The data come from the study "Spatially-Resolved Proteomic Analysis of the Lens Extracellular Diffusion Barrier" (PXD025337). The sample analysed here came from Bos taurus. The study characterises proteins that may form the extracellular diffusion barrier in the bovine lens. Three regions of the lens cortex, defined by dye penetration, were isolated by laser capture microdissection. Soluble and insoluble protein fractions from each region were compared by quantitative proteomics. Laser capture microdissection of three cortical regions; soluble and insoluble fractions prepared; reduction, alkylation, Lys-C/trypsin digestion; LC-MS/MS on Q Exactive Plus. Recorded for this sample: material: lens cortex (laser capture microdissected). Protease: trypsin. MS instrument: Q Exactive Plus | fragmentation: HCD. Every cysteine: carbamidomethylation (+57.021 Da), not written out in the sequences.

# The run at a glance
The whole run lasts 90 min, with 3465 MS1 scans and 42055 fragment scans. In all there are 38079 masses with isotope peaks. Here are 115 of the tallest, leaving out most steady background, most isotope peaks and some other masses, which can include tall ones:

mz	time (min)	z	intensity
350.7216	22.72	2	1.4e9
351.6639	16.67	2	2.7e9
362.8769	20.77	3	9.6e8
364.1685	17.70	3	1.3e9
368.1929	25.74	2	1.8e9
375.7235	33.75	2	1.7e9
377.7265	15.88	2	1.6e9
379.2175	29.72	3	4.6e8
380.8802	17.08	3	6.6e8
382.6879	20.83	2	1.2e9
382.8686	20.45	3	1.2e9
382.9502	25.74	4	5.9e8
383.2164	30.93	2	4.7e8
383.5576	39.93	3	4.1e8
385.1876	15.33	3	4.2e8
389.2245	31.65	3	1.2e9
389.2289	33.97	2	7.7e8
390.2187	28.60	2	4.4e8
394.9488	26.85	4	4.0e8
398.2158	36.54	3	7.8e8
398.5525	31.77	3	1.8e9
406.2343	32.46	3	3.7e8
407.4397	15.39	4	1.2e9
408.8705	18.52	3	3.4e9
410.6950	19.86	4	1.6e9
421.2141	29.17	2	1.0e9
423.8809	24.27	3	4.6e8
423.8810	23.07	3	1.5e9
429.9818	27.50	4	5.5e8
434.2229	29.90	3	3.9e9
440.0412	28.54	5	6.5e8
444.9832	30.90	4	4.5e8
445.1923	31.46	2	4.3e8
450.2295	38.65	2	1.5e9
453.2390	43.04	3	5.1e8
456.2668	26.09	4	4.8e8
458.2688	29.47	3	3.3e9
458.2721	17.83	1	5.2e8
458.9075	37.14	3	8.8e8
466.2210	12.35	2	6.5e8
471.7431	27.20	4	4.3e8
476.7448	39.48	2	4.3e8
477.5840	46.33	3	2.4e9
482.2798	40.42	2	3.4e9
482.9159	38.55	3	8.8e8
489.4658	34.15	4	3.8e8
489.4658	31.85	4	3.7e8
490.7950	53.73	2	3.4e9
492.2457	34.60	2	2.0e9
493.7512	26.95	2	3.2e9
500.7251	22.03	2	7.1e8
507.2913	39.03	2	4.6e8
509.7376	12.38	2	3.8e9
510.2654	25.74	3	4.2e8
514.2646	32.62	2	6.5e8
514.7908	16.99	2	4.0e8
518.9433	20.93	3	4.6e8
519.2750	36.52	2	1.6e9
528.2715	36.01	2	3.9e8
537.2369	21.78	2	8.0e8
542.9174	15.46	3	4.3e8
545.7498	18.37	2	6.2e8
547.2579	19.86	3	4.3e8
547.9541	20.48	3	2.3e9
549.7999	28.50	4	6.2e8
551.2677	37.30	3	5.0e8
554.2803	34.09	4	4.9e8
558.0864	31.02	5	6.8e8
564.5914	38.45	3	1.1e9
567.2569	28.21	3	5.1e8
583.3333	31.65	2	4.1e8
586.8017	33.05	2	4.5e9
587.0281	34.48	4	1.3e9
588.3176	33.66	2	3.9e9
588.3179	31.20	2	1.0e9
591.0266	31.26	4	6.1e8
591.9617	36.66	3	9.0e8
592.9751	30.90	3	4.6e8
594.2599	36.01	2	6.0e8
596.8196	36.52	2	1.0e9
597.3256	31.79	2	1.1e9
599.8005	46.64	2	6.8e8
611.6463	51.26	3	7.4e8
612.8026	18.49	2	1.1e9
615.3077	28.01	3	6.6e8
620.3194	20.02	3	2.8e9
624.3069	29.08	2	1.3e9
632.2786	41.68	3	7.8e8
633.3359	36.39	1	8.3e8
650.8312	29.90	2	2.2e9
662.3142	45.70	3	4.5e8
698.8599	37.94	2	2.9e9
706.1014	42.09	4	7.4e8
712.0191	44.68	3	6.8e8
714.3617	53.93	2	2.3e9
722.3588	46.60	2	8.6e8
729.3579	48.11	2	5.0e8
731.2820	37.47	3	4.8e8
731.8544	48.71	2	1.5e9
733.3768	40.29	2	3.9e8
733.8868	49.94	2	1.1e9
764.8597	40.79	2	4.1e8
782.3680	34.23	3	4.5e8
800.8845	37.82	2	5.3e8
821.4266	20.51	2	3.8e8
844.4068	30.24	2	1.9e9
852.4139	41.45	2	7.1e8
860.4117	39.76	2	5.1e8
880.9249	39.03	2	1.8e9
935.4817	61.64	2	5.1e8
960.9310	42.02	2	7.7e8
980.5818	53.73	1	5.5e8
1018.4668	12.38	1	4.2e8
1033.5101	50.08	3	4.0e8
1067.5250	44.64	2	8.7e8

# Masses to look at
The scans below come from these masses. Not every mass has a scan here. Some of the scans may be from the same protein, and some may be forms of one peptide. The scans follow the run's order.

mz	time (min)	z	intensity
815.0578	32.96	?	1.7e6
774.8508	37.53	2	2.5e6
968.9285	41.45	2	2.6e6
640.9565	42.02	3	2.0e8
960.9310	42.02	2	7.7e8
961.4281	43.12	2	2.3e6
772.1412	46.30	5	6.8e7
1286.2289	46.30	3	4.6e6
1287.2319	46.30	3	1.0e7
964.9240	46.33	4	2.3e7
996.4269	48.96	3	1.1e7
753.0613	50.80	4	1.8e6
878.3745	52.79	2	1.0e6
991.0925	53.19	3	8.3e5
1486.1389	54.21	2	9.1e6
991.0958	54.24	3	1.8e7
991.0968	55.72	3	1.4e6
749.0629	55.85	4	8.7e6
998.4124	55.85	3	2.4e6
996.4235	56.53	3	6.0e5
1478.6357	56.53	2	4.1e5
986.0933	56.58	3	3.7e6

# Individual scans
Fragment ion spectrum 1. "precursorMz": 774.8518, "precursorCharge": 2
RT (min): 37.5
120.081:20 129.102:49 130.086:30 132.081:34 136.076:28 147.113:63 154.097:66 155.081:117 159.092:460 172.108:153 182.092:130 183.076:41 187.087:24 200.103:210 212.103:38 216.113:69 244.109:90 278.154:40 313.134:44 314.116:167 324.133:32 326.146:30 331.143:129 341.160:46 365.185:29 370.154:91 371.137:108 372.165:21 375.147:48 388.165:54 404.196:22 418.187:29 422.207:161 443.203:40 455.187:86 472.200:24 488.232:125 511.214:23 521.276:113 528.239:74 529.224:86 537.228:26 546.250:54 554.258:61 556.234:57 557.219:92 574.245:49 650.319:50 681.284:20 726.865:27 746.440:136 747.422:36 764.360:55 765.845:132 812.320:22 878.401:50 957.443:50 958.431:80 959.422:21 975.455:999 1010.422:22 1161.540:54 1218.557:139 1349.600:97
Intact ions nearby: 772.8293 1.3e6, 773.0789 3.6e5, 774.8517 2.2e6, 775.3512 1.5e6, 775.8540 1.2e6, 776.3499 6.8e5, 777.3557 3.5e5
Possible identities:
1. QAMGWPNNEVGSMK (0.99)
From: Beta-crystallin A3 (CRYBA1, P11843)
Matched peaks:
* 147.113 = y1
* 278.154 = y2
* 365.185 = y3
* 422.207 = y4
* 521.276 = y5
* 650.319 = y6
* 764.360 = y7
* 878.401 = y8
* 975.455 = y9
* 488.232 = y9^2
* 1161.540 = y10
* 1218.557 = y11
* 1349.600 = y12
* 200.103 = b2
* 331.143 = b3
* 388.165 = b4
* 574.245 = b5
* 129.102 = y1-H2O
* 130.086 = y1-NH3
* 404.196 = y4-H2O
* 957.443 = y9-H2O
* 958.431 = y9-NH3
* 182.092 = b2-H2O
* 183.076 = b2-NH3
* 313.134 = b3-H2O
* 314.116 = b3-NH3
* 370.154 = b4-H2O
* 371.137 = b4-NH3
* 556.234 = b5-H2O
* 557.219 = b5-NH3
* 1010.422 = b9-H2O
* 172.108 = a2
* 546.250 = a5
* 765.845 = precursor-H2O^2
* 212.103 = internal PN
* 216.113 = internal GW-CO
* 244.109 = internal GW
* 326.146 = internal PNN
* 341.160 = internal GWP
* 375.147 = internal MGW
* 455.187 = internal PNNE
* 472.200 = internal MGWP
* 554.258 = internal PNNEV
* 159.092 = imm(W)

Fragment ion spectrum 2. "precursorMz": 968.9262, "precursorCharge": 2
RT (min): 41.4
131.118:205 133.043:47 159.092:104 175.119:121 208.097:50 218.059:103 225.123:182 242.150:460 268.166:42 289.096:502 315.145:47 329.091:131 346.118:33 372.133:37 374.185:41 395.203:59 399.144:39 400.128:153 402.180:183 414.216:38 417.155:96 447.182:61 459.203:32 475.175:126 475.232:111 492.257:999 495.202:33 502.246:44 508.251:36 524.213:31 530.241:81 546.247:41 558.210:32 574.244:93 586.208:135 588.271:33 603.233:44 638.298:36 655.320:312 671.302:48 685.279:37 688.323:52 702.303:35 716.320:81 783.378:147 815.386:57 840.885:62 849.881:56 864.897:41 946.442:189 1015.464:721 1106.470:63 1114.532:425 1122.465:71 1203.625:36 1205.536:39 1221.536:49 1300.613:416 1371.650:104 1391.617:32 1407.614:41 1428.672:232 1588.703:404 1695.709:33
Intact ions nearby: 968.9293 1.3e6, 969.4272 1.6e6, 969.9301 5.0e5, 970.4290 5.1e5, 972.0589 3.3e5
Possible identities: no peptide assigned

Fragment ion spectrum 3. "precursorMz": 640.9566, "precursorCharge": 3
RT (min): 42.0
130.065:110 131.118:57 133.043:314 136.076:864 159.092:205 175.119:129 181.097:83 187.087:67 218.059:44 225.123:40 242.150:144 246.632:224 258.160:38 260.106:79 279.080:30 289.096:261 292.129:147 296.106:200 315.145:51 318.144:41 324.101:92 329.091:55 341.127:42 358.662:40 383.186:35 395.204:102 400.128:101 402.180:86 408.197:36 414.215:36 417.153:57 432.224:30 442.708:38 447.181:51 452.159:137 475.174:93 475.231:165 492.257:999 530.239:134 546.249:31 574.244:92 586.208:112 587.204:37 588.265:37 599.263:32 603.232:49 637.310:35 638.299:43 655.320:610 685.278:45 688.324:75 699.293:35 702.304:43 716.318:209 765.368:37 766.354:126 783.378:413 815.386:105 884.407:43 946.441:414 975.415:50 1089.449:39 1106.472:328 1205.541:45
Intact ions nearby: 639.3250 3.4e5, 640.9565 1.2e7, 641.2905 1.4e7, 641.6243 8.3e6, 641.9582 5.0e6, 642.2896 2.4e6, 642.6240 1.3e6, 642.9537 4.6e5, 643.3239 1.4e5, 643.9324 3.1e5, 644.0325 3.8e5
Possible identities:
1. IQCGAWVCYQYPGYR (0.99)
From: Beta-crystallin A3 (CRYBA1, P11843)
Matched peaks:
* 175.119 = y1
* 395.204 = y3
* 492.257 = y4
* 246.632 = y4^2
* 655.320 = y5
* 783.378 = y6
* 946.441 = y7
* 1106.472 = y8
* 1205.541 = y9
* 242.150 = b2
* 402.180 = b3
* 530.239 = b5
* 716.318 = b6
* 815.386 = b7
* 975.415 = b8
* 475.231 = y4-NH3
* 638.299 = y5-NH3
* 766.354 = y6-NH3
* 1089.449 = y8-NH3
* 225.123 = b2-NH3
* 699.293 = b6-NH3
* 688.324 = a6
* 218.059 = internal CG
* 260.106 = internal VC
* 289.096 = internal QC
* 292.129 = internal YQ
* 296.106 = internal CY-CO
* 315.145 = internal GAW
* 318.144 = internal YPG
* 324.101 = internal CY
* 414.215 = internal GAWV
* 417.153 = internal QCGA
* 452.159 = internal CYQ
* 475.174 = internal CGAW
* 133.043 = imm(C(cam))
* 136.076 = imm(Y)
* 159.092 = imm(W)

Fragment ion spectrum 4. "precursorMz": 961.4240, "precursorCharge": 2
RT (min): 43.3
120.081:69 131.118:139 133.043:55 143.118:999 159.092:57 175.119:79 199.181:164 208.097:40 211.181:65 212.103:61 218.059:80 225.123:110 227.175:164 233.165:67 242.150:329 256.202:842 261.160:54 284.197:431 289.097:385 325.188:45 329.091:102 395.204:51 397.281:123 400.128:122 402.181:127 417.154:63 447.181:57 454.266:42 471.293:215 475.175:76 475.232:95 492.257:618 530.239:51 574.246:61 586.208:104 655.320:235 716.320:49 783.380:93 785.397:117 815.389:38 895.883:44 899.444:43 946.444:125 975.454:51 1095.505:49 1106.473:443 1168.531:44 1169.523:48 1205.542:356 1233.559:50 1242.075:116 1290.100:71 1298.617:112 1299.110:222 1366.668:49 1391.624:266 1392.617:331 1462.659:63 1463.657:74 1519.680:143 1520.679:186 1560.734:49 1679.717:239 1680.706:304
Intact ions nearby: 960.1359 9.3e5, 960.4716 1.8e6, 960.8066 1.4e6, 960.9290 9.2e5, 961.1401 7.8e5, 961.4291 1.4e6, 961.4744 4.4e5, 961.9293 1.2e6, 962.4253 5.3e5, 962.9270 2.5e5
Possible identities:
1. IQCGAWVCYQYPGYR via the M+1 peak (0.90)
From: Beta-crystallin A3 (CRYBA1, P11843)
Matched peaks:
* 175.119 = y1
* 395.204 = y3
* 492.257 = y4
* 655.320 = y5
* 783.380 = y6
* 946.444 = y7
* 1106.473 = y8
* 1205.542 = y9
* 1391.624 = y10
* 1462.659 = y11
* 1519.680 = y12
* 1679.717 = y13
* 242.150 = b2
* 402.181 = b3
* 530.239 = b5
* 716.320 = b6
* 815.389 = b7
* 475.232 = y4-NH3
* 895.883 = y14-NH3^2
* 225.123 = b2-NH3
* 289.097 = internal CGA
* 417.154 = internal QCGA
* 475.175 = internal CGAW
* 133.043 = imm(C(cam))
* 159.092 = imm(W)
* 1392.617 = y10 iso1
* 1463.657 = y11 iso1
* 1520.679 = y12 iso1
* 1680.706 = y13 iso1

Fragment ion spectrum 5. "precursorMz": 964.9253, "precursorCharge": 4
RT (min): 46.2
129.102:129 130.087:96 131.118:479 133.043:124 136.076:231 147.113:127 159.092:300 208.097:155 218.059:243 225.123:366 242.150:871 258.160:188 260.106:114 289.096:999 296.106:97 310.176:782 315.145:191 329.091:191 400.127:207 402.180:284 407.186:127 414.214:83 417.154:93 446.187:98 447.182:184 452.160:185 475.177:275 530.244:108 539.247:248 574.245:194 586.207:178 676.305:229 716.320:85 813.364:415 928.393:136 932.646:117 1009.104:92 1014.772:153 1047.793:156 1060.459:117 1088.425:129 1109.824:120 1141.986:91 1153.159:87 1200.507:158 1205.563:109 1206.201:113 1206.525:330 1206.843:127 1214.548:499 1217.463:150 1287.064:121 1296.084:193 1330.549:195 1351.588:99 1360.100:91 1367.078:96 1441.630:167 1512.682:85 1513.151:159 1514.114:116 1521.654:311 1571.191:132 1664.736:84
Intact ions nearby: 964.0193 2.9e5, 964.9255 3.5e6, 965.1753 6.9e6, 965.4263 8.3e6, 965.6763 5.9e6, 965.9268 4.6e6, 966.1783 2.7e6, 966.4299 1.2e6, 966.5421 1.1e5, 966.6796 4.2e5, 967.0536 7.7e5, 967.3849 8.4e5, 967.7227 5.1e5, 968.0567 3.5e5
Relative to scan 3, this peptide measures about 1935.82 Da heavier. Shared peaks include that scan's b2, b3, b5 and b6. Moved by the same mass, divided by the ion's charge: that scan's y4^2 to 1214.548 (y20^2 here).
Possible identities:
1. IQCGAWVCYQYPGYRGYQYILECDHHGGDYK (0.99)
From: Beta-crystallin A3 (CRYBA1, P11843)
Matched peaks:
* 147.113 = y1
* 310.176 = y2
* 539.247 = y5
* 676.305 = y6
* 813.364 = y7
* 407.186 = y7^2
* 928.393 = y8
* 1088.425 = y9
* 1217.463 = y10
* 1330.549 = y11
* 1214.548 = y20^2
* 1296.084 = y21^2
* 1360.100 = y22^2
* 1441.630 = y23^2
* 1521.654 = y24^2
* 1014.772 = y24^3
* 1571.191 = y25^2
* 1047.793 = y25^3
* 1109.824 = y26^3
* 242.150 = b2
* 402.180 = b3
* 530.244 = b5
* 716.320 = b6
* 129.102 = y1-H2O
* 130.087 = y1-NH3
* 1287.064 = y21-H2O^2
* 1351.588 = y22-NH3^2
* 1513.151 = y24-NH3^2
* 225.123 = b2-NH3
* 218.059 = internal CG
* 260.106 = internal VC
* 289.096 = internal QC
* 315.145 = internal GAW
* 414.214 = internal GAWV
* 417.154 = internal QCGA
* 446.187 = internal WVC
* 452.160 = internal CYQ
* 475.177 = internal CGAW
* 133.043 = imm(C(cam))
* 136.076 = imm(Y)
* 159.092 = imm(W)

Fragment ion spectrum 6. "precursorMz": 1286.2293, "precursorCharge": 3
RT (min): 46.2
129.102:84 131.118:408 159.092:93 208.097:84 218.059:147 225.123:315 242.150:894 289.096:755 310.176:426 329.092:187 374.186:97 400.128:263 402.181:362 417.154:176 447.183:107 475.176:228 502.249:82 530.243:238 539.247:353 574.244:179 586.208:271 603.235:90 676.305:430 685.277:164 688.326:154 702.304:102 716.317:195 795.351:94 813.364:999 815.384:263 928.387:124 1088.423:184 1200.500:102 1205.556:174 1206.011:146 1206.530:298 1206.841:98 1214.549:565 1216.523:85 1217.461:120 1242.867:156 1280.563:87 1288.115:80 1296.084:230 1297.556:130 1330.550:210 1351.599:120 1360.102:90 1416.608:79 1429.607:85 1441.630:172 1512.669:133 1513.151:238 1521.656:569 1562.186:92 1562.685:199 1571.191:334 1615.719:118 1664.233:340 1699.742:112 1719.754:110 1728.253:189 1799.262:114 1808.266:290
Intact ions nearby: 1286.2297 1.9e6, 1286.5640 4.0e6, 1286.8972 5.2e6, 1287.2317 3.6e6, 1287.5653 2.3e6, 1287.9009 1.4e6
The same neutral mass as scan 5, at another charge and at about the same time. Shared peaks include scan 5's y10, y11, y20^2, y21^2, y22^2, y23^2, y24^2 and y25^2.
Possible identities:
1. IQCGAWVCYQYPGYRGYQYILECDHHGGDYK (0.99)
From: Beta-crystallin A3 (CRYBA1, P11843)
Matched peaks:
* 310.176 = y2
* 539.247 = y5
* 676.305 = y6
* 813.364 = y7
* 928.387 = y8
* 1088.423 = y9
* 1217.461 = y10
* 1330.550 = y11
* 1214.549 = y20^2
* 1296.084 = y21^2
* 1360.102 = y22^2
* 1441.630 = y23^2
* 1521.656 = y24^2
* 1571.191 = y25^2
* 1664.233 = y26^2
* 1699.742 = y27^2
* 1728.253 = y28^2
* 1808.266 = y29^2
* 242.150 = b2
* 402.181 = b3
* 530.243 = b5
* 716.317 = b6
* 815.384 = b7
* 1429.607 = b11
* 129.102 = y1-H2O
* 795.351 = y7-H2O
* 1351.599 = y22-NH3^2
* 1513.151 = y24-NH3^2
* 1562.186 = y25-H2O^2
* 1562.685 = y25-NH3^2
* 1719.754 = y28-NH3^2
* 1799.262 = y29-H2O^2
* 225.123 = b2-NH3
* 374.186 = a3
* 688.326 = a6
* 1280.563 = precursor-NH3^3
* 218.059 = internal CG
* 289.096 = internal QC
* 417.154 = internal QCGA
* 475.176 = internal CGAW
* 159.092 = imm(W)

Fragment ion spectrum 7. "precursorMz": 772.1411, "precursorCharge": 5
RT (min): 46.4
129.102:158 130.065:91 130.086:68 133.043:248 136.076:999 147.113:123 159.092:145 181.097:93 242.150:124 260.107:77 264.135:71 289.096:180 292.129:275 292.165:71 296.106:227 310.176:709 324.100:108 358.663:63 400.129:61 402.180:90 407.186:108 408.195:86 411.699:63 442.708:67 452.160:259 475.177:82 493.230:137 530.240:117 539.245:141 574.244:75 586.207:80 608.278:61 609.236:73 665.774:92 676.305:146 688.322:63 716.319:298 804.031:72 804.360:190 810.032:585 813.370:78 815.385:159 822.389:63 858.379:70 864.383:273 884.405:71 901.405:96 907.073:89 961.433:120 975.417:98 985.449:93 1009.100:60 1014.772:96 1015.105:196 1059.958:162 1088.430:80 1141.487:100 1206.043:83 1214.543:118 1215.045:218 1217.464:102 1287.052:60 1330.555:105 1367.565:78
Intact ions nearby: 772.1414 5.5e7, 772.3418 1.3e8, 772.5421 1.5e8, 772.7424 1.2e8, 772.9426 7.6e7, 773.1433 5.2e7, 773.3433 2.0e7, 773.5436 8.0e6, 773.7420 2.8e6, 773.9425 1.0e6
Same neutral mass as scan 5, at another charge and at about the same time. Recurring here: scan 5's y6, y7, y7^2, y9, y10, y11, y20^2 and y24^3.
Possible identities:
1. IQCGAWVCYQYPGYRGYQYILECDHHGGDYK (0.99)
From: Beta-crystallin A3 (CRYBA1, P11843)
Matched peaks:
* 147.113 = y1
* 310.176 = y2
* 539.245 = y5
* 676.305 = y6
* 813.370 = y7
* 407.186 = y7^2
* 1088.430 = y9
* 1217.464 = y10
* 609.236 = y10^2
* 1330.555 = y11
* 665.774 = y11^2
* 1214.543 = y20^2
* 810.032 = y20^3
* 864.383 = y21^3
* 907.073 = y22^3
* 961.433 = y23^3
* 1014.772 = y24^3
* 242.150 = b2
* 402.180 = b3
* 530.240 = b5
* 716.319 = b6
* 815.385 = b7
* 975.417 = b8
* 129.102 = y1-H2O
* 130.086 = y1-NH3
* 292.165 = y2-H2O
* 688.322 = a6
* 260.107 = internal VC
* 264.135 = internal YQ-CO
* 289.096 = internal QC
* 292.129 = internal YQ
* 296.106 = internal CY-CO
* 324.100 = internal CY
* 452.160 = internal CYQ
* 475.177 = internal CGAW
* 133.043 = imm(C(cam))
* 136.076 = imm(Y)
* 159.092 = imm(W)
* 1015.105 = y24^3 iso1
* 1215.045 = y20^2 iso1

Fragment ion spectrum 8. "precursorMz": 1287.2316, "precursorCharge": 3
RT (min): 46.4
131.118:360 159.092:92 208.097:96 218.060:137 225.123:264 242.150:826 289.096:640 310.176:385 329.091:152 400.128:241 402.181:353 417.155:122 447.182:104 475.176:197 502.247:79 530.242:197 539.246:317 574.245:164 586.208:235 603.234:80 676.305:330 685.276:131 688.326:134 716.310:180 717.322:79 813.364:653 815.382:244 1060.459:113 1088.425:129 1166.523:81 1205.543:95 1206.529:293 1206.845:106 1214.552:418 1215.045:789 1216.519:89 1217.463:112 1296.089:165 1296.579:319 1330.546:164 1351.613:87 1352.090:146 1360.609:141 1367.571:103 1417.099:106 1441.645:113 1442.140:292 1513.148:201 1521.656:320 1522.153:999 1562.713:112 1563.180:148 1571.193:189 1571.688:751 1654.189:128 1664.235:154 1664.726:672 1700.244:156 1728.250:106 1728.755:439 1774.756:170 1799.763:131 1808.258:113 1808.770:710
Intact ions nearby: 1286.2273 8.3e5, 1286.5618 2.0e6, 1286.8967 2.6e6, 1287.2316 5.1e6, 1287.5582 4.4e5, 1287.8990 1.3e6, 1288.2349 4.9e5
Possible identities:
1. IQCGAWVCYQYPGYRGYQ(+0.98)YILECDHHGGDYK via the M+2 peak (0.55)
2. IQCGAWVCYQ(+0.98)YPGYRGYQYILECDHHGGDYK via the M+2 peak (0.35)
From: Beta-crystallin A3 (CRYBA1, P11843)
Matched peaks for the leading candidate:
* 310.176 = y2
* 539.246 = y5
* 676.305 = y6
* 813.364 = y7
* 1088.425 = y9
* 1217.463 = y10
* 1330.546 = y11
* 1166.523 = y19^2
* 1215.045 = y20^2
* 1296.579 = y21^2
* 1360.609 = y22^2
* 1442.140 = y23^2
* 1522.153 = y24^2
* 1571.688 = y25^2
* 1664.726 = y26^2
* 1700.244 = y27^2
* 1728.755 = y28^2
* 1808.770 = y29^2
* 242.150 = b2
* 402.181 = b3
* 530.242 = b5
* 716.310 = b6
* 815.382 = b7
* 1774.756 = b29^2
* 1206.529 = y20-NH3^2
* 1351.613 = y22-H2O^2
* 1352.090 = y22-NH3^2
* 1513.148 = y24-H2O^2
* 1563.180 = y25-NH3^2
* 1799.763 = y29-H2O^2
* 225.123 = b2-NH3
* 502.247 = a5
* 688.326 = a6
* 218.060 = internal CG
* 289.096 = internal QC
* 417.155 = internal QCGA
* 475.176 = internal CGAW
* 159.092 = imm(W)

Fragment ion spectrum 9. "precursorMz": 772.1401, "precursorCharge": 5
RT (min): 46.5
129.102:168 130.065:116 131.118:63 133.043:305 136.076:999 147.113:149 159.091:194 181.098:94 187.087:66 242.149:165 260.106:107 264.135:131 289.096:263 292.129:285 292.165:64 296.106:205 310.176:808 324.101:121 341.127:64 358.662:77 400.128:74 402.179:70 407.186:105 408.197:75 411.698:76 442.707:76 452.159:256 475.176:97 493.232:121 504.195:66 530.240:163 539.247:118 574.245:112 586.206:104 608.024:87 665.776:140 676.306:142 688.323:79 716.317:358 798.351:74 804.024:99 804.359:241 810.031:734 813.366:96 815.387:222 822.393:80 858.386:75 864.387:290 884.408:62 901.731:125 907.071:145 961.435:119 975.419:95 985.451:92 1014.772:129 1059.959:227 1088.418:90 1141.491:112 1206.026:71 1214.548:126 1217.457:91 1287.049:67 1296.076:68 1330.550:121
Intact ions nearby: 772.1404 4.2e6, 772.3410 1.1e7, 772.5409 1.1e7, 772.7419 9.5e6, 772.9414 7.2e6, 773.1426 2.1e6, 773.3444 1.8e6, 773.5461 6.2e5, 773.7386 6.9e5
The same neutral mass as scan 6, in a different charge state and at about the same time. The peaks in common include scan 6's y5, y6, y7, y9, y10, y11, y20^2 and y21^2.
Possible identities:
1. IQCGAWVCYQYPGYRGYQYILECDHHGGDYK (0.99)
From: Beta-crystallin A3 (CRYBA1, P11843)
Matched peaks:
* 147.113 = y1
* 310.176 = y2
* 539.247 = y5
* 676.306 = y6
* 813.366 = y7
* 407.186 = y7^2
* 1088.418 = y9
* 1217.457 = y10
* 1330.550 = y11
* 665.776 = y11^2
* 1214.548 = y20^2
* 810.031 = y20^3
* 1296.076 = y21^2
* 864.387 = y21^3
* 907.071 = y22^3
* 961.435 = y23^3
* 1014.772 = y24^3
* 242.149 = b2
* 402.179 = b3
* 530.240 = b5
* 716.317 = b6
* 815.387 = b7
* 975.419 = b8
* 129.102 = y1-H2O
* 292.165 = y2-H2O
* 1206.026 = y20-NH3^2
* 688.323 = a6
* 260.106 = internal VC
* 264.135 = internal YQ-CO
* 289.096 = internal QC
* 292.129 = internal YQ
* 296.106 = internal CY-CO
* 324.101 = internal CY
* 452.159 = internal CYQ
* 475.176 = internal CGAW
* 133.043 = imm(C(cam))
* 136.076 = imm(Y)
* 159.091 = imm(W)

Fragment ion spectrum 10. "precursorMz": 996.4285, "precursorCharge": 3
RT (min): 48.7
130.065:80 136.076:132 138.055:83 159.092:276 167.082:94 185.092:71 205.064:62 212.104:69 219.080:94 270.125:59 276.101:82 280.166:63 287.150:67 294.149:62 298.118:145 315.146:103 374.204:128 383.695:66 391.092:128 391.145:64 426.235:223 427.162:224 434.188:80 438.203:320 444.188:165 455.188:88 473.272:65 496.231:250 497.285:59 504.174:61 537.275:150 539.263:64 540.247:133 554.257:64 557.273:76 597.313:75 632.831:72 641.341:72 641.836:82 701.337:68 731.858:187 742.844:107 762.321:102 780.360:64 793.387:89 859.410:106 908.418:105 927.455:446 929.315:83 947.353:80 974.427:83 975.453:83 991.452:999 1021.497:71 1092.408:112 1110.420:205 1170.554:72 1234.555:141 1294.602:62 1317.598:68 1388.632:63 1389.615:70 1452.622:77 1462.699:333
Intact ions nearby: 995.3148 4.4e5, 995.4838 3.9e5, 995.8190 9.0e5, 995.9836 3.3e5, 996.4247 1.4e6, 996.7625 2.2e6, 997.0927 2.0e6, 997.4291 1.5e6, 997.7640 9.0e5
Possible identities:
1. QWEICDDYPSLQAM(+15.99)GWPNNEVGSM(+15.99)K (0.99)
From: Beta-crystallin A3 (CRYBA1, P11843)
Matched peaks:
* 294.149 = y2
* 438.203 = y4
* 537.275 = y5
* 780.360 = y7
* 991.452 = y9
* 496.231 = y9^2
* 1234.555 = y11
* 1452.622 = y13
* 315.146 = b2
* 444.188 = b3
* 557.273 = b4
* 947.353 = b7
* 1110.420 = b8
* 374.204 = y4-CH4SO
* 473.272 = y5-CH4SO
* 927.455 = y9-CH4SO
* 974.427 = y9-NH3
* 1170.554 = y11-CH4SO
* 1317.598 = y12-CH4SO
* 1388.632 = y13-CH4SO
* 298.118 = b2-NH3
* 427.162 = b3-NH3
* 539.263 = b4-H2O
* 540.247 = b4-NH3
* 1092.408 = b8-H2O
* 287.150 = a2
* 167.082 = internal PS-H2O
* 185.092 = internal PS
* 205.064 = internal M(+15.99)G
* 212.104 = internal PN
* 219.080 = internal AM(+15.99)
* 276.101 = internal AM(+15.99)G
* 391.092 = internal CDD
* 391.145 = internal M(+15.99)GW
* 426.235 = internal PSLQ
* 455.188 = internal PNNE
* 504.174 = internal ICDD
* 554.257 = internal PNNEV
* 136.076 = imm(Y)
* 159.092 = imm(W)

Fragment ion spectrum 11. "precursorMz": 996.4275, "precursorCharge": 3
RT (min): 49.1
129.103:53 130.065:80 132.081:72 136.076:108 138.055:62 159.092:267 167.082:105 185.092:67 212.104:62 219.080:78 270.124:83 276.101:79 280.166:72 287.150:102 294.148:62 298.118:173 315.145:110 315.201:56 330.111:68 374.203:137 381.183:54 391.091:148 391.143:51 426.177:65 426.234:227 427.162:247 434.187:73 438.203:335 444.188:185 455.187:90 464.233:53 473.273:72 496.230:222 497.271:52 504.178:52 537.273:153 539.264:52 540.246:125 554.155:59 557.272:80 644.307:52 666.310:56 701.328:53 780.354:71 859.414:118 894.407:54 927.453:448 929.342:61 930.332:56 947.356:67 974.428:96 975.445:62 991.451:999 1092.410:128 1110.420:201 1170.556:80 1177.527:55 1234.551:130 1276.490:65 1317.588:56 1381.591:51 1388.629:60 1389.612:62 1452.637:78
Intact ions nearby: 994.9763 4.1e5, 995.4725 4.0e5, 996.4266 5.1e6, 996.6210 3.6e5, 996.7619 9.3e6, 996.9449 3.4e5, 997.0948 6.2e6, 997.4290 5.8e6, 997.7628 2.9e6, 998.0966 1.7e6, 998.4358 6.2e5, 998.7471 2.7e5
Same precursor as scan 10 and at about the same time. Recurring here: that scan's y2, y4, y5, y7, y9, y9^2, y11 and y13.
Possible identities:
1. QWEICDDYPSLQAM(+15.99)GWPNNEVGSM(+15.99)K (0.99)
From: Beta-crystallin A3 (CRYBA1, P11843)
Matched peaks:
* 294.148 = y2
* 381.183 = y3
* 438.203 = y4
* 537.273 = y5
* 666.310 = y6
* 780.354 = y7
* 894.407 = y8
* 991.451 = y9
* 496.230 = y9^2
* 1177.527 = y10
* 1234.551 = y11
* 1381.591 = y12
* 1452.637 = y13
* 315.145 = b2
* 444.188 = b3
* 557.272 = b4
* 947.356 = b7
* 1110.420 = b8
* 129.103 = y1-H2O
* 374.203 = y4-CH4SO
* 473.273 = y5-CH4SO
* 927.453 = y9-CH4SO
* 974.428 = y9-NH3
* 464.233 = y9-CH4SO^2
* 1170.556 = y11-CH4SO
* 1317.588 = y12-CH4SO
* 1388.629 = y13-CH4SO
* 298.118 = b2-NH3
* 426.177 = b3-H2O
* 427.162 = b3-NH3
* 539.264 = b4-H2O
* 540.246 = b4-NH3
* 929.342 = b7-H2O
* 930.332 = b7-NH3
* 1092.410 = b8-H2O
* 1276.490 = b10-H2O
* 287.150 = a2
* 167.082 = internal PS-H2O
* 185.092 = internal PS
* 212.104 = internal PN
* 219.080 = internal AM(+15.99)
* 276.101 = internal AM(+15.99)G
* 391.091 = internal CDD
* 391.143 = internal M(+15.99)GW
* 426.234 = internal PSLQ
* 455.187 = internal PNNE
* 497.271 = internal PSLQA
* 504.178 = internal ICDD
* 554.155 = internal CDDY
* 644.307 = internal PSLQAM(+15.99)
* 136.076 = imm(Y)
* 159.092 = imm(W)

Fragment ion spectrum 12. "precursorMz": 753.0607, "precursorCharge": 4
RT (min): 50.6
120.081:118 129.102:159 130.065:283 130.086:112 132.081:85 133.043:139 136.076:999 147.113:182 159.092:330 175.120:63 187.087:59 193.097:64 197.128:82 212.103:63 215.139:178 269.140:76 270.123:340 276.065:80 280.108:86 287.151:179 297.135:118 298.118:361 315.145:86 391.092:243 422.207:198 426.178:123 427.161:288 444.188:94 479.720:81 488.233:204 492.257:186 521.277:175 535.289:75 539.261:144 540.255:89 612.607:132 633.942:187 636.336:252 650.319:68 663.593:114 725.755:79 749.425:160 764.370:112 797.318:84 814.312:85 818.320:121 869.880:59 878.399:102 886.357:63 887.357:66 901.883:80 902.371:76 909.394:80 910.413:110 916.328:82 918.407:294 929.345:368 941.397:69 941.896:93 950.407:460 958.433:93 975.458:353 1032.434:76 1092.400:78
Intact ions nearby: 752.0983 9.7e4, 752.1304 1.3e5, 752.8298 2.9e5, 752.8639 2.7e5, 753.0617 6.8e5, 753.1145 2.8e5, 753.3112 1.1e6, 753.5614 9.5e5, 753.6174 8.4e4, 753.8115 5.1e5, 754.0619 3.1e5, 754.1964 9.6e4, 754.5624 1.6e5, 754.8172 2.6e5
Possible identities: unknown

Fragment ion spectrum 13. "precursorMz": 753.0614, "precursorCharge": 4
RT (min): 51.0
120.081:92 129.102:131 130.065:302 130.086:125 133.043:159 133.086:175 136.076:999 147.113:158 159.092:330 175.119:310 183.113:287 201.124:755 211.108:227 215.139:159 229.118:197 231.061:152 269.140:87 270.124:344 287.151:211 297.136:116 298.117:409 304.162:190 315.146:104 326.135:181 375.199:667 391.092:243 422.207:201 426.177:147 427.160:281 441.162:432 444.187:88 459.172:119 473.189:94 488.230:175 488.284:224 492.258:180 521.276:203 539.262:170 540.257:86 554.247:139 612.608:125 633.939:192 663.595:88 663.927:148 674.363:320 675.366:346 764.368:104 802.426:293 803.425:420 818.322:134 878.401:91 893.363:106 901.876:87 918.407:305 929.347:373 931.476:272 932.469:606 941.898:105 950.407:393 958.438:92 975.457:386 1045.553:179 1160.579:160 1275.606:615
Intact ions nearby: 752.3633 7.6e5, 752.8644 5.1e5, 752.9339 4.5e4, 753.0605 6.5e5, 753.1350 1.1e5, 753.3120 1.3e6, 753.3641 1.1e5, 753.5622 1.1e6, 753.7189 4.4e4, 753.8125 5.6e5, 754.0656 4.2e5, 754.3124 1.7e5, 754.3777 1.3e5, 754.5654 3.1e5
Possible identities: no peptide assigned

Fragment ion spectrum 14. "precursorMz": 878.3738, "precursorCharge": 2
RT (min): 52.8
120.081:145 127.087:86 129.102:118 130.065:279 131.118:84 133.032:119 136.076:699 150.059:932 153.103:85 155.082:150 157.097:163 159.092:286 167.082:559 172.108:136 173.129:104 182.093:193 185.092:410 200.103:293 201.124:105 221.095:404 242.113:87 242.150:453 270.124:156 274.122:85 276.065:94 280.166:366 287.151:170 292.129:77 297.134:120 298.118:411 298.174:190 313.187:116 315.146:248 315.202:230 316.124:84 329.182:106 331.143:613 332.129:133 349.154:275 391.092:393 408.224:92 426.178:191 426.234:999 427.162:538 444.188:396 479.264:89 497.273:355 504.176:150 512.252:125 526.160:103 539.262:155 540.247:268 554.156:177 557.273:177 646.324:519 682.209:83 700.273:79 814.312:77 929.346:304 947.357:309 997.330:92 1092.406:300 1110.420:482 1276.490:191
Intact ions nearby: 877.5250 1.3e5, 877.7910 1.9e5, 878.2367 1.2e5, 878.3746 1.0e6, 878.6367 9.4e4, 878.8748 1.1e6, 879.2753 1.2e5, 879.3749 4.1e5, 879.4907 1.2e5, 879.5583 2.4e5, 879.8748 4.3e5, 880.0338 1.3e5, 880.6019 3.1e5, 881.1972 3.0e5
Compared with scan 11, the neutral mass is about 1231.53 Da lighter. Shared peaks include scan 11's b2, b3, b4, b7 and b8. Shifted by that mass: scan 11's y12 to 150.059 (y1 here).
Possible identities:
1. QWEICDDYPSLQAM (0.99)
From: Beta-crystallin A3 (CRYBA1, P11843)
Matched peaks:
* 150.059 = y1
* 221.095 = y2
* 349.154 = y3
* 646.324 = y6
* 315.146 = b2
* 444.188 = b3
* 557.273 = b4
* 947.357 = b7
* 1110.420 = b8
* 331.143 = y3-H2O
* 332.129 = y3-NH3
* 297.134 = b2-H2O
* 298.118 = b2-NH3
* 426.178 = b3-H2O
* 427.162 = b3-NH3
* 539.262 = b4-H2O
* 540.247 = b4-NH3
* 700.273 = b5-NH3
* 814.312 = b6-H2O
* 929.346 = b7-H2O
* 1092.406 = b8-H2O
* 1276.490 = b10-H2O
* 287.151 = a2
* 157.097 = internal PS-CO
* 167.082 = internal PS-H2O
* 172.108 = internal QA-CO
* 173.129 = internal SL-CO
* 185.092 = internal PS
* 200.103 = internal QA
* 201.124 = internal SL
* 242.150 = internal LQ
* 274.122 = internal IC
* 276.065 = internal CD
* 280.166 = internal PSL-H2O
* 298.174 = internal PSL
* 313.187 = internal LQA
* 329.182 = internal SLQ
* 391.092 = internal CDD
* 426.234 = internal PSLQ
* 497.273 = internal PSLQA
* 504.176 = internal ICDD
* 554.156 = internal CDDY
* 136.076 = imm(Y)
* 159.092 = imm(W)

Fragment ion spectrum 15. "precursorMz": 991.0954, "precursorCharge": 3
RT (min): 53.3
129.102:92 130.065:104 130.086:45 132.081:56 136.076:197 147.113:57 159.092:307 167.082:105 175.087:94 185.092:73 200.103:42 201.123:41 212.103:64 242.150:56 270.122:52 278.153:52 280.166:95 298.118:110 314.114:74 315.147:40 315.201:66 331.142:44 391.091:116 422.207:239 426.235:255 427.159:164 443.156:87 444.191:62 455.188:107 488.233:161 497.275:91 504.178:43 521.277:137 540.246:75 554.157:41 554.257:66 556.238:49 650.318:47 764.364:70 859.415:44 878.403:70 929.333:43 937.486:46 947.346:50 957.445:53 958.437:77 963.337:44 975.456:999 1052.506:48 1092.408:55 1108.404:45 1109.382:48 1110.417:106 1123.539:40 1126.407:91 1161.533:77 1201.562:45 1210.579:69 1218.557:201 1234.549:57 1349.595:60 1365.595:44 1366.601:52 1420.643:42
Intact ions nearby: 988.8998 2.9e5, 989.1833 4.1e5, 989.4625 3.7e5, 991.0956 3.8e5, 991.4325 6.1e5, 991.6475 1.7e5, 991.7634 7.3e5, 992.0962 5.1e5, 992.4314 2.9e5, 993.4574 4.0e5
Against scan 11, the neutral mass is about 16.00 Da lighter. Shared peaks include scan 11's b2, b3, b7 and b8. Shifted by that mass: that scan's y2 to 278.153, y4 to 422.207, y5 to 521.277, y6 to 650.318, y7 to 764.364.
Possible identities:
1. QWEICDDYPSLQAM(+15.99)GWPNNEVGSMK (0.98)
From: Beta-crystallin A3 (CRYBA1, P11843)
Matched peaks:
* 147.113 = y1
* 278.153 = y2
* 422.207 = y4
* 521.277 = y5
* 650.318 = y6
* 764.364 = y7
* 878.403 = y8
* 975.456 = y9
* 488.233 = y9^2
* 1161.533 = y10
* 1218.557 = y11
* 1365.595 = y12
* 315.147 = b2
* 444.191 = b3
* 947.346 = b7
* 1110.417 = b8
* 129.102 = y1-H2O
* 130.086 = y1-NH3
* 957.445 = y9-H2O
* 958.437 = y9-NH3
* 298.118 = b2-NH3
* 427.159 = b3-NH3
* 540.246 = b4-NH3
* 1092.408 = b8-H2O
* 167.082 = internal PS-H2O
* 185.092 = internal PS
* 200.103 = internal QA
* 201.123 = internal SL
* 212.103 = internal PN
* 242.150 = internal LQ
* 391.091 = internal CDD
* 426.235 = internal PSLQ
* 455.188 = internal PNNE
* 497.275 = internal PSLQA
* 504.178 = internal ICDD
* 554.157 = internal CDDY
* 554.257 = internal PNNEV
* 136.076 = imm(Y)
* 159.092 = imm(W)
* 1366.601 = y12 iso1

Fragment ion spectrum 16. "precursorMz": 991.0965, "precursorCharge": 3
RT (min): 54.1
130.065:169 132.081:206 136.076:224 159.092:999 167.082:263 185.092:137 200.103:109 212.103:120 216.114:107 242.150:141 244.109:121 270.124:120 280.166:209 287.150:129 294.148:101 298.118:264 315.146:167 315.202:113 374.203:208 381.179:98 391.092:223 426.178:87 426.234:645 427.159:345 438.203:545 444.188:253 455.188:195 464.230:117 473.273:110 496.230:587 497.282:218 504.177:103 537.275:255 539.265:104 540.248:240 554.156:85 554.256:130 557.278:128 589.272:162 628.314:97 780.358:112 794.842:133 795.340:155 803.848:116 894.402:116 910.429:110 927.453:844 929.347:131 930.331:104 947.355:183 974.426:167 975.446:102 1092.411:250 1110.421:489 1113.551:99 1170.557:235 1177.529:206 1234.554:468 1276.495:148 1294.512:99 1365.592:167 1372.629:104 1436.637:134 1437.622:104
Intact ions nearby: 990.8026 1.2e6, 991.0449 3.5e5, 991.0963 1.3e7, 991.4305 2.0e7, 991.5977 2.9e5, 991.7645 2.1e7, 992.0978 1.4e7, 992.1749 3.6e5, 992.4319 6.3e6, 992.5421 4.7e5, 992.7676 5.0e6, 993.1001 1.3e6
Same precursor as scan 15. A modification may sit on another residue here, which would move the fragments between the two sites. Shared peaks include that scan's b2, b3, b7, b8 and y12.
Possible identities:
1. QWEICDDYPSLQAMGWPNNEVGSM(+15.99)K (0.99)
From: Beta-crystallin A3 (CRYBA1, P11843)
Matched peaks:
* 294.148 = y2
* 381.179 = y3
* 438.203 = y4
* 537.275 = y5
* 780.358 = y7
* 894.402 = y8
* 496.230 = y9^2
* 1177.529 = y10
* 589.272 = y10^2
* 1234.554 = y11
* 1365.592 = y12
* 1436.637 = y13
* 315.146 = b2
* 444.188 = b3
* 557.278 = b4
* 947.355 = b7
* 1110.421 = b8
* 1294.512 = b10
* 374.203 = y4-CH4SO
* 473.273 = y5-CH4SO
* 927.453 = y9-CH4SO
* 974.426 = y9-NH3
* 464.230 = y9-CH4SO^2
* 1170.557 = y11-CH4SO
* 1372.629 = y13-CH4SO
* 298.118 = b2-NH3
* 426.178 = b3-H2O
* 427.159 = b3-NH3
* 539.265 = b4-H2O
* 540.248 = b4-NH3
* 929.347 = b7-H2O
* 930.331 = b7-NH3
* 1092.411 = b8-H2O
* 1276.495 = b10-H2O
* 287.150 = a2
* 167.082 = internal PS-H2O
* 185.092 = internal PS
* 200.103 = internal QA
* 212.103 = internal PN
* 216.114 = internal GW-CO
* 242.150 = internal LQ
* 244.109 = internal GW
* 391.092 = internal CDD
* 426.234 = internal PSLQ
* 455.188 = internal PNNE
* 504.177 = internal ICDD
* 554.156 = internal CDDY
* 554.256 = internal PNNEV
* 628.314 = internal PSLQAM
* 136.076 = imm(Y)
* 159.092 = imm(W)

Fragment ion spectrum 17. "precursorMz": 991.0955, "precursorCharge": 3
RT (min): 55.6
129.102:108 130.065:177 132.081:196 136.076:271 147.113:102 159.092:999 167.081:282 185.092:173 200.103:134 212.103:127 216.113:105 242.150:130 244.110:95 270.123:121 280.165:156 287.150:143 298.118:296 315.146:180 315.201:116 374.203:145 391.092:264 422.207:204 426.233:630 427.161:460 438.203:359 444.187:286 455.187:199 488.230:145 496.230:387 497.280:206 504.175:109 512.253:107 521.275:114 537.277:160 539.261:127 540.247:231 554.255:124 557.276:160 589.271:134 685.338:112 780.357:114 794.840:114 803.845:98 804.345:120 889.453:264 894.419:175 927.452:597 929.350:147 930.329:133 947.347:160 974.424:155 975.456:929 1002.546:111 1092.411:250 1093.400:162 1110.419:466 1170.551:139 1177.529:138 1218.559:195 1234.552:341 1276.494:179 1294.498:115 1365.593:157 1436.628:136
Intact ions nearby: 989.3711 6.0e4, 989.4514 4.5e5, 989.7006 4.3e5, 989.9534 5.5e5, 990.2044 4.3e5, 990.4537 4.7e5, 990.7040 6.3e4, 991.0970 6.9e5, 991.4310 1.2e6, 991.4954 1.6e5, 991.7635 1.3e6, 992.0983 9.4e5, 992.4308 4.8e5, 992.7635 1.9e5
The same precursor as scan 15, but 2 min later. A modification may sit on another residue here, which would move the fragments between the two sites. Shared peaks include that scan's b2, b3, b7, b8, y1 and y12.
Possible identities:
1. QWEICDDYPSLQAMGWPNNEVGSM(+15.99)K (0.98)
From: Beta-crystallin A3 (CRYBA1, P11843)
Matched peaks:
* 147.113 = y1
* 438.203 = y4
* 537.277 = y5
* 780.357 = y7
* 496.230 = y9^2
* 1177.529 = y10
* 589.271 = y10^2
* 1234.552 = y11
* 1365.593 = y12
* 1436.628 = y13
* 315.146 = b2
* 444.187 = b3
* 557.276 = b4
* 947.347 = b7
* 1110.419 = b8
* 1294.498 = b10
* 129.102 = y1-H2O
* 374.203 = y4-CH4SO
* 927.452 = y9-CH4SO
* 974.424 = y9-NH3
* 1170.551 = y11-CH4SO
* 298.118 = b2-NH3
* 427.161 = b3-NH3
* 539.261 = b4-H2O
* 540.247 = b4-NH3
* 929.350 = b7-H2O
* 930.329 = b7-NH3
* 1092.411 = b8-H2O
* 1093.400 = b8-NH3
* 1276.494 = b10-H2O
* 287.150 = a2
* 167.081 = internal PS-H2O
* 185.092 = internal PS
* 200.103 = internal QA
* 212.103 = internal PN
* 216.113 = internal GW-CO
* 242.150 = internal LQ
* 244.110 = internal GW
* 391.092 = internal CDD
* 426.233 = internal PSLQ
* 455.187 = internal PNNE
* 504.175 = internal ICDD
* 554.255 = internal PNNEV
* 136.076 = imm(Y)
* 159.092 = imm(W)

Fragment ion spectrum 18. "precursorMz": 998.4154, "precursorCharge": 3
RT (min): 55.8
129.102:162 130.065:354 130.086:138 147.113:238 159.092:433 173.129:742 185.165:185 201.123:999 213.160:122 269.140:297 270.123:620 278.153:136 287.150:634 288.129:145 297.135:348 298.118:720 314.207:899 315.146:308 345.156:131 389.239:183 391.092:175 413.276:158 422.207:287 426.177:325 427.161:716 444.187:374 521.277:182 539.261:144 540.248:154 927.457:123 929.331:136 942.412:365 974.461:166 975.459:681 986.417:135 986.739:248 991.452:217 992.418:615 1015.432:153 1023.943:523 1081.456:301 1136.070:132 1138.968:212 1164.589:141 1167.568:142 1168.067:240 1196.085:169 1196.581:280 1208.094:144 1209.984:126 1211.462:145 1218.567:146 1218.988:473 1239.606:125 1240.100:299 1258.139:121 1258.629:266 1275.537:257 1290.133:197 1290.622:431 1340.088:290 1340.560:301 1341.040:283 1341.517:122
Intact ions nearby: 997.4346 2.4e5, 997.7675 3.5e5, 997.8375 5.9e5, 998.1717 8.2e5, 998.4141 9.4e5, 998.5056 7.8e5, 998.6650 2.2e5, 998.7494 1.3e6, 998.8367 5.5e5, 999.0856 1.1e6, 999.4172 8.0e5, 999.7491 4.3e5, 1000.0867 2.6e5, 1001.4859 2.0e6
Possible identities: unassigned

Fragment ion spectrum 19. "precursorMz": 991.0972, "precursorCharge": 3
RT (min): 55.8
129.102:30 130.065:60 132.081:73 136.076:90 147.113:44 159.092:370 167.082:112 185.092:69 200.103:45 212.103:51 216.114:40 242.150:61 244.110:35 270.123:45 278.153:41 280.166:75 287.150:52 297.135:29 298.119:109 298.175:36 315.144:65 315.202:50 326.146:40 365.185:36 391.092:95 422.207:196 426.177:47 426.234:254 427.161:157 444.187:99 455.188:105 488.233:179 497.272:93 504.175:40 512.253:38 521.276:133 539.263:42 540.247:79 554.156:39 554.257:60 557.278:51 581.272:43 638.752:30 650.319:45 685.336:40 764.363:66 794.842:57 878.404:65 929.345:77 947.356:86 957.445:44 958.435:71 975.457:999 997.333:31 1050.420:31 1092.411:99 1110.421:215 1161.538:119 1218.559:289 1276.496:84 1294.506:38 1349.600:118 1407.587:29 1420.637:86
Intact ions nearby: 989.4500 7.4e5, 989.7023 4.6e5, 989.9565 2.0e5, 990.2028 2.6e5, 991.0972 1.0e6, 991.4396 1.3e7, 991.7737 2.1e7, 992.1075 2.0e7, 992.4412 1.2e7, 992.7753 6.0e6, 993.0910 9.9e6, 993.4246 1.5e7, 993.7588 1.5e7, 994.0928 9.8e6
Same precursor as scan 16, but 2 min later. A modification may sit on another residue here, which would move the fragments between the two sites. Recurring here: scan 16's b2, b3, b7, b8 and b10.
Possible identities:
1. QWEICDDYPSLQAM(+15.99)GWPNNEVGSMK (0.98)
From: Beta-crystallin A3 (CRYBA1, P11843)
Matched peaks:
* 147.113 = y1
* 278.153 = y2
* 365.185 = y3
* 422.207 = y4
* 521.276 = y5
* 650.319 = y6
* 764.363 = y7
* 878.404 = y8
* 975.457 = y9
* 488.233 = y9^2
* 1161.538 = y10
* 581.272 = y10^2
* 1218.559 = y11
* 315.144 = b2
* 444.187 = b3
* 947.356 = b7
* 1110.421 = b8
* 1294.506 = b10
* 1407.587 = b11
* 129.102 = y1-H2O
* 957.445 = y9-H2O
* 958.435 = y9-NH3
* 297.135 = b2-H2O
* 298.119 = b2-NH3
* 426.177 = b3-H2O
* 427.161 = b3-NH3
* 539.263 = b4-H2O
* 540.247 = b4-NH3
* 929.345 = b7-H2O
* 1092.411 = b8-H2O
* 1276.496 = b10-H2O
* 287.150 = a2
* 167.082 = internal PS-H2O
* 185.092 = internal PS
* 200.103 = internal QA
* 212.103 = internal PN
* 216.114 = internal GW-CO
* 242.150 = internal LQ
* 244.110 = internal GW
* 280.166 = internal PSL-H2O
* 298.175 = internal PSL
* 326.146 = internal PNN
* 391.092 = internal CDD
* 426.234 = internal PSLQ
* 455.188 = internal PNNE
* 497.272 = internal PSLQA
* 504.175 = internal ICDD
* 554.156 = internal CDDY
* 554.257 = internal PNNEV
* 136.076 = imm(Y)
* 159.092 = imm(W)

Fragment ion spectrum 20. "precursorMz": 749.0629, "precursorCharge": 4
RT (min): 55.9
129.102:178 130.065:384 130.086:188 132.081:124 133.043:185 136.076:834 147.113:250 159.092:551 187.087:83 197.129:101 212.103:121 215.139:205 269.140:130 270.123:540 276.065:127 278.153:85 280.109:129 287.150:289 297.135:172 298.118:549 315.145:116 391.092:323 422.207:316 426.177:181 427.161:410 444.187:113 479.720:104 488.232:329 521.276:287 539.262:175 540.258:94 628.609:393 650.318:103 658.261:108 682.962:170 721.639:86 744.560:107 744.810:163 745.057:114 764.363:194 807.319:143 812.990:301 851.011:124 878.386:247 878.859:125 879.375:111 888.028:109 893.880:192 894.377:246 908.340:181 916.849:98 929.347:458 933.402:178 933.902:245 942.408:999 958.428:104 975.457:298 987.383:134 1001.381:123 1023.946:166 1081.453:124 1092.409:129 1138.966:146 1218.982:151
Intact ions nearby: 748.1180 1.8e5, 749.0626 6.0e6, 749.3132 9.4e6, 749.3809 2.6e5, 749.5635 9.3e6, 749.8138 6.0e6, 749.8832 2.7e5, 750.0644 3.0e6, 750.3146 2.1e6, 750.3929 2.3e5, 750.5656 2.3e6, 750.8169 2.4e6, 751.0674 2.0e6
Possible identities: unassigned

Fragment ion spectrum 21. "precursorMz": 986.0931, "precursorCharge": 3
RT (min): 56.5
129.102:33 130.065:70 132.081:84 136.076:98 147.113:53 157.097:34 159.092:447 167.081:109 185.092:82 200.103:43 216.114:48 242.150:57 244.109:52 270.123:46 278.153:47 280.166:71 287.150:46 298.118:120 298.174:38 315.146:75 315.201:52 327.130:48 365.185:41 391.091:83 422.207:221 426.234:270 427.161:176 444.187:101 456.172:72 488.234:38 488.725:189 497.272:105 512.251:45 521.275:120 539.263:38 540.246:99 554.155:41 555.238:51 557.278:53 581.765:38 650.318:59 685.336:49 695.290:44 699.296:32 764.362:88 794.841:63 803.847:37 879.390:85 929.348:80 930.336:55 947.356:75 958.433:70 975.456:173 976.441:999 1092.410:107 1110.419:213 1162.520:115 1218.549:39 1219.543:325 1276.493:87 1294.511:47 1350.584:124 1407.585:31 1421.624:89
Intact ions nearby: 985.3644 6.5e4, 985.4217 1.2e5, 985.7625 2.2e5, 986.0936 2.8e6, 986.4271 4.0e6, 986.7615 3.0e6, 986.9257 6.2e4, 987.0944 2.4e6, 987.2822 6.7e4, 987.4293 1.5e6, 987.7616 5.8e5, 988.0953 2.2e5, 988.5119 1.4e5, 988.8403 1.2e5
Compared with scan 15, the neutral mass is about 15.01 Da lighter. The peaks in common include that scan's b7, b8, y1, y2, y4, y5, y6 and y7. Moved by the same mass: scan 15's y12 to 1350.584.
Possible identities:
1. QWEICDDYPSLQAMGWPN(+0.98)NEVGSMK (0.95)
From: Beta-crystallin A3 (CRYBA1, P11843)
Matched peaks:
* 147.113 = y1
* 278.153 = y2
* 365.185 = y3
* 422.207 = y4
* 521.275 = y5
* 650.318 = y6
* 764.362 = y7
* 879.390 = y8
* 976.441 = y9
* 488.725 = y9^2
* 1162.520 = y10
* 581.765 = y10^2
* 1219.543 = y11
* 1350.584 = y12
* 1421.624 = y13
* 315.146 = b2
* 444.187 = b3
* 557.278 = b4
* 947.356 = b7
* 1110.419 = b8
* 1294.511 = b10
* 1407.585 = b11
* 129.102 = y1-H2O
* 958.433 = y9-H2O
* 298.118 = b2-NH3
* 427.161 = b3-NH3
* 539.263 = b4-H2O
* 540.246 = b4-NH3
* 699.296 = b5-H2O
* 929.348 = b7-H2O
* 930.336 = b7-NH3
* 1092.410 = b8-H2O
* 1276.493 = b10-H2O
* 287.150 = a2
* 157.097 = internal VG
* 167.081 = internal PS-H2O
* 185.092 = internal PS
* 200.103 = internal QA
* 216.114 = internal GW-CO
* 242.150 = internal LQ
* 244.109 = internal GW
* 280.166 = internal PSL-H2O
* 298.174 = internal PSL
* 327.130 = internal PN(+0.98)N
* 391.091 = internal CDD
* 426.234 = internal PSLQ
* 456.172 = internal PN(+0.98)NE
* 497.272 = internal PSLQA
* 554.155 = internal CDDY
* 555.238 = internal PN(+0.98)NEV
* 136.076 = imm(Y)
* 159.092 = imm(W)

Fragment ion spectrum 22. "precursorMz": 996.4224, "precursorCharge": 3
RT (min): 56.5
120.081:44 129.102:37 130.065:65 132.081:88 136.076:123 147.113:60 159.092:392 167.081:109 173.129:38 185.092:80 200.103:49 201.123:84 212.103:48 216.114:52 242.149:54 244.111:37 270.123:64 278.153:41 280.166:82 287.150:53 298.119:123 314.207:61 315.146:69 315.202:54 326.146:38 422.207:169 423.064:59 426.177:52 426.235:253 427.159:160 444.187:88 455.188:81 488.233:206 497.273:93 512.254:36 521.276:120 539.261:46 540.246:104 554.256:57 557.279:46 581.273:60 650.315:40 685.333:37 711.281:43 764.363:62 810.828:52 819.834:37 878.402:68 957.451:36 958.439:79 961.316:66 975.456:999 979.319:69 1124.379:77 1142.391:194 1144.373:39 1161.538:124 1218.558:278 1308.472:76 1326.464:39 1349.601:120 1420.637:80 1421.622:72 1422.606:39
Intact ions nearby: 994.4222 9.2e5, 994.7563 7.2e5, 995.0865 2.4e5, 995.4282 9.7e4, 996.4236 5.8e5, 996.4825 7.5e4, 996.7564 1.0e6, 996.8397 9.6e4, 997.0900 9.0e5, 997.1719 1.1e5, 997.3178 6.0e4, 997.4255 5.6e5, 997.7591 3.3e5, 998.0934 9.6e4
Possible identities: unidentified

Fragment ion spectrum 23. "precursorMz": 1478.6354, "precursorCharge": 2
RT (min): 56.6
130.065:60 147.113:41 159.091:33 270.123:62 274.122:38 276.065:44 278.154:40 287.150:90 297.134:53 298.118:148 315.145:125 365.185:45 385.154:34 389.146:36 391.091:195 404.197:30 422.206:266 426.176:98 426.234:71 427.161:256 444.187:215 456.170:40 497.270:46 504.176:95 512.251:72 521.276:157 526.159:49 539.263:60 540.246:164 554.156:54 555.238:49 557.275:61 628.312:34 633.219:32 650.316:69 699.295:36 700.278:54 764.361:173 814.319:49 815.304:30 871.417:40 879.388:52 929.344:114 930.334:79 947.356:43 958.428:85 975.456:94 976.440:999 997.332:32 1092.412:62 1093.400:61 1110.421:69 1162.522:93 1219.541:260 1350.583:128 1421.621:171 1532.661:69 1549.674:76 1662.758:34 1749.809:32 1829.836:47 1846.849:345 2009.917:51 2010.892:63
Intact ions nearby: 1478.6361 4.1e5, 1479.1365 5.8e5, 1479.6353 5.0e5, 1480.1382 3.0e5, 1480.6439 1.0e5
Same neutral mass as scan 21, in a different charge state and at about the same time. Shared peaks include scan 21's y6, y7, y8, y9, y10, y11, y12 and y13.
Possible identities:
1. QWEICDDYPSLQAMGWPN(+0.98)NEVGSMK (0.98)
From: Beta-crystallin A3 (CRYBA1, P11843)
Matched peaks:
* 147.113 = y1
* 278.154 = y2
* 365.185 = y3
* 422.206 = y4
* 521.276 = y5
* 650.316 = y6
* 764.361 = y7
* 879.388 = y8
* 976.440 = y9
* 1162.522 = y10
* 1219.541 = y11
* 1350.583 = y12
* 1421.621 = y13
* 1549.674 = y14
* 1662.758 = y15
* 1749.809 = y16
* 1846.849 = y17
* 2009.917 = y18
* 315.145 = b2
* 444.187 = b3
* 557.275 = b4
* 947.356 = b7
* 1110.421 = b8
* 404.197 = y4-H2O
* 958.428 = y9-H2O
* 1532.661 = y14-NH3
* 1829.836 = y17-NH3
* 297.134 = b2-H2O
* 298.118 = b2-NH3
* 426.176 = b3-H2O
* 427.161 = b3-NH3
* 539.263 = b4-H2O
* 540.246 = b4-NH3
* 699.295 = b5-H2O
* 700.278 = b5-NH3
* 814.319 = b6-H2O
* 815.304 = b6-NH3
* 929.344 = b7-H2O
* 930.334 = b7-NH3
* 1092.412 = b8-H2O
* 1093.400 = b8-NH3
* 287.150 = a2
* 274.122 = internal IC
* 276.065 = internal CD
* 389.146 = internal ICD
* 391.091 = internal CDD
* 426.234 = internal PSLQ
* 456.170 = internal PN(+0.98)NE
* 497.270 = internal PSLQA
* 504.176 = internal ICDD
* 554.156 = internal CDDY
* 555.238 = internal PN(+0.98)NEV
* 628.312 = internal PSLQAM
* 159.091 = imm(W)

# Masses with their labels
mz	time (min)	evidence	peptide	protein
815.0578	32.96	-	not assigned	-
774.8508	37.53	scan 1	QAMGWPNNEVGSMK	CRYBA1
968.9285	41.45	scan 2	not assigned	-
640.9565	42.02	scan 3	IQCGAWVCYQYPGYR	CRYBA1
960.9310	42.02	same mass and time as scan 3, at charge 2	IQCGAWVCYQYPGYR	CRYBA1
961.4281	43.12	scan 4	IQCGAWVCYQYPGYR via the M+1 peak	CRYBA1
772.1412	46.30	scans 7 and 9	IQCGAWVCYQYPGYRGYQYILECDHHGGDYK	CRYBA1
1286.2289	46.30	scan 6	IQCGAWVCYQYPGYRGYQYILECDHHGGDYK	CRYBA1
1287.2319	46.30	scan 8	IQCGAWVCYQYPGYRGYQ(+0.98)YILECDHHGGDYK via the M+2 peak (uncertain)	CRYBA1
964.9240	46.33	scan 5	IQCGAWVCYQYPGYRGYQYILECDHHGGDYK	CRYBA1
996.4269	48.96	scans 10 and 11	QWEICDDYPSLQAM(+15.99)GWPNNEVGSM(+15.99)K	CRYBA1
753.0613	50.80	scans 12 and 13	not assigned	-
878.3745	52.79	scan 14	QWEICDDYPSLQAM	CRYBA1
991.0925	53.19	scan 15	QWEICDDYPSLQAM(+15.99)GWPNNEVGSMK	CRYBA1
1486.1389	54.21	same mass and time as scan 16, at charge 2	QWEICDDYPSLQAMGWPNNEVGSM(+15.99)K	CRYBA1
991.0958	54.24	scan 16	QWEICDDYPSLQAMGWPNNEVGSM(+15.99)K	CRYBA1
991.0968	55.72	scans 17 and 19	QWEICDDYPSLQAM(+15.99)GWPNNEVGSMK	CRYBA1
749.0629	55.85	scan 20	not assigned	-
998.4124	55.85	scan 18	not assigned	-
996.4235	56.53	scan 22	not assigned	-
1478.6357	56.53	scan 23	QWEICDDYPSLQAMGWPN(+0.98)NEVGSMK	CRYBA1
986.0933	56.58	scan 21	QWEICDDYPSLQAMGWPN(+0.98)NEVGSMK	CRYBA1

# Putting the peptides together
- Scans 1, 3, 4, 5, 6, 7, 8, 9, 10, 11, 14, 15, 16, 17, 19, 21 and 23: 5 peptides of Beta-crystallin A3 (CRYBA1, P11843). These scans cover residues 138-193 of its 215 residues.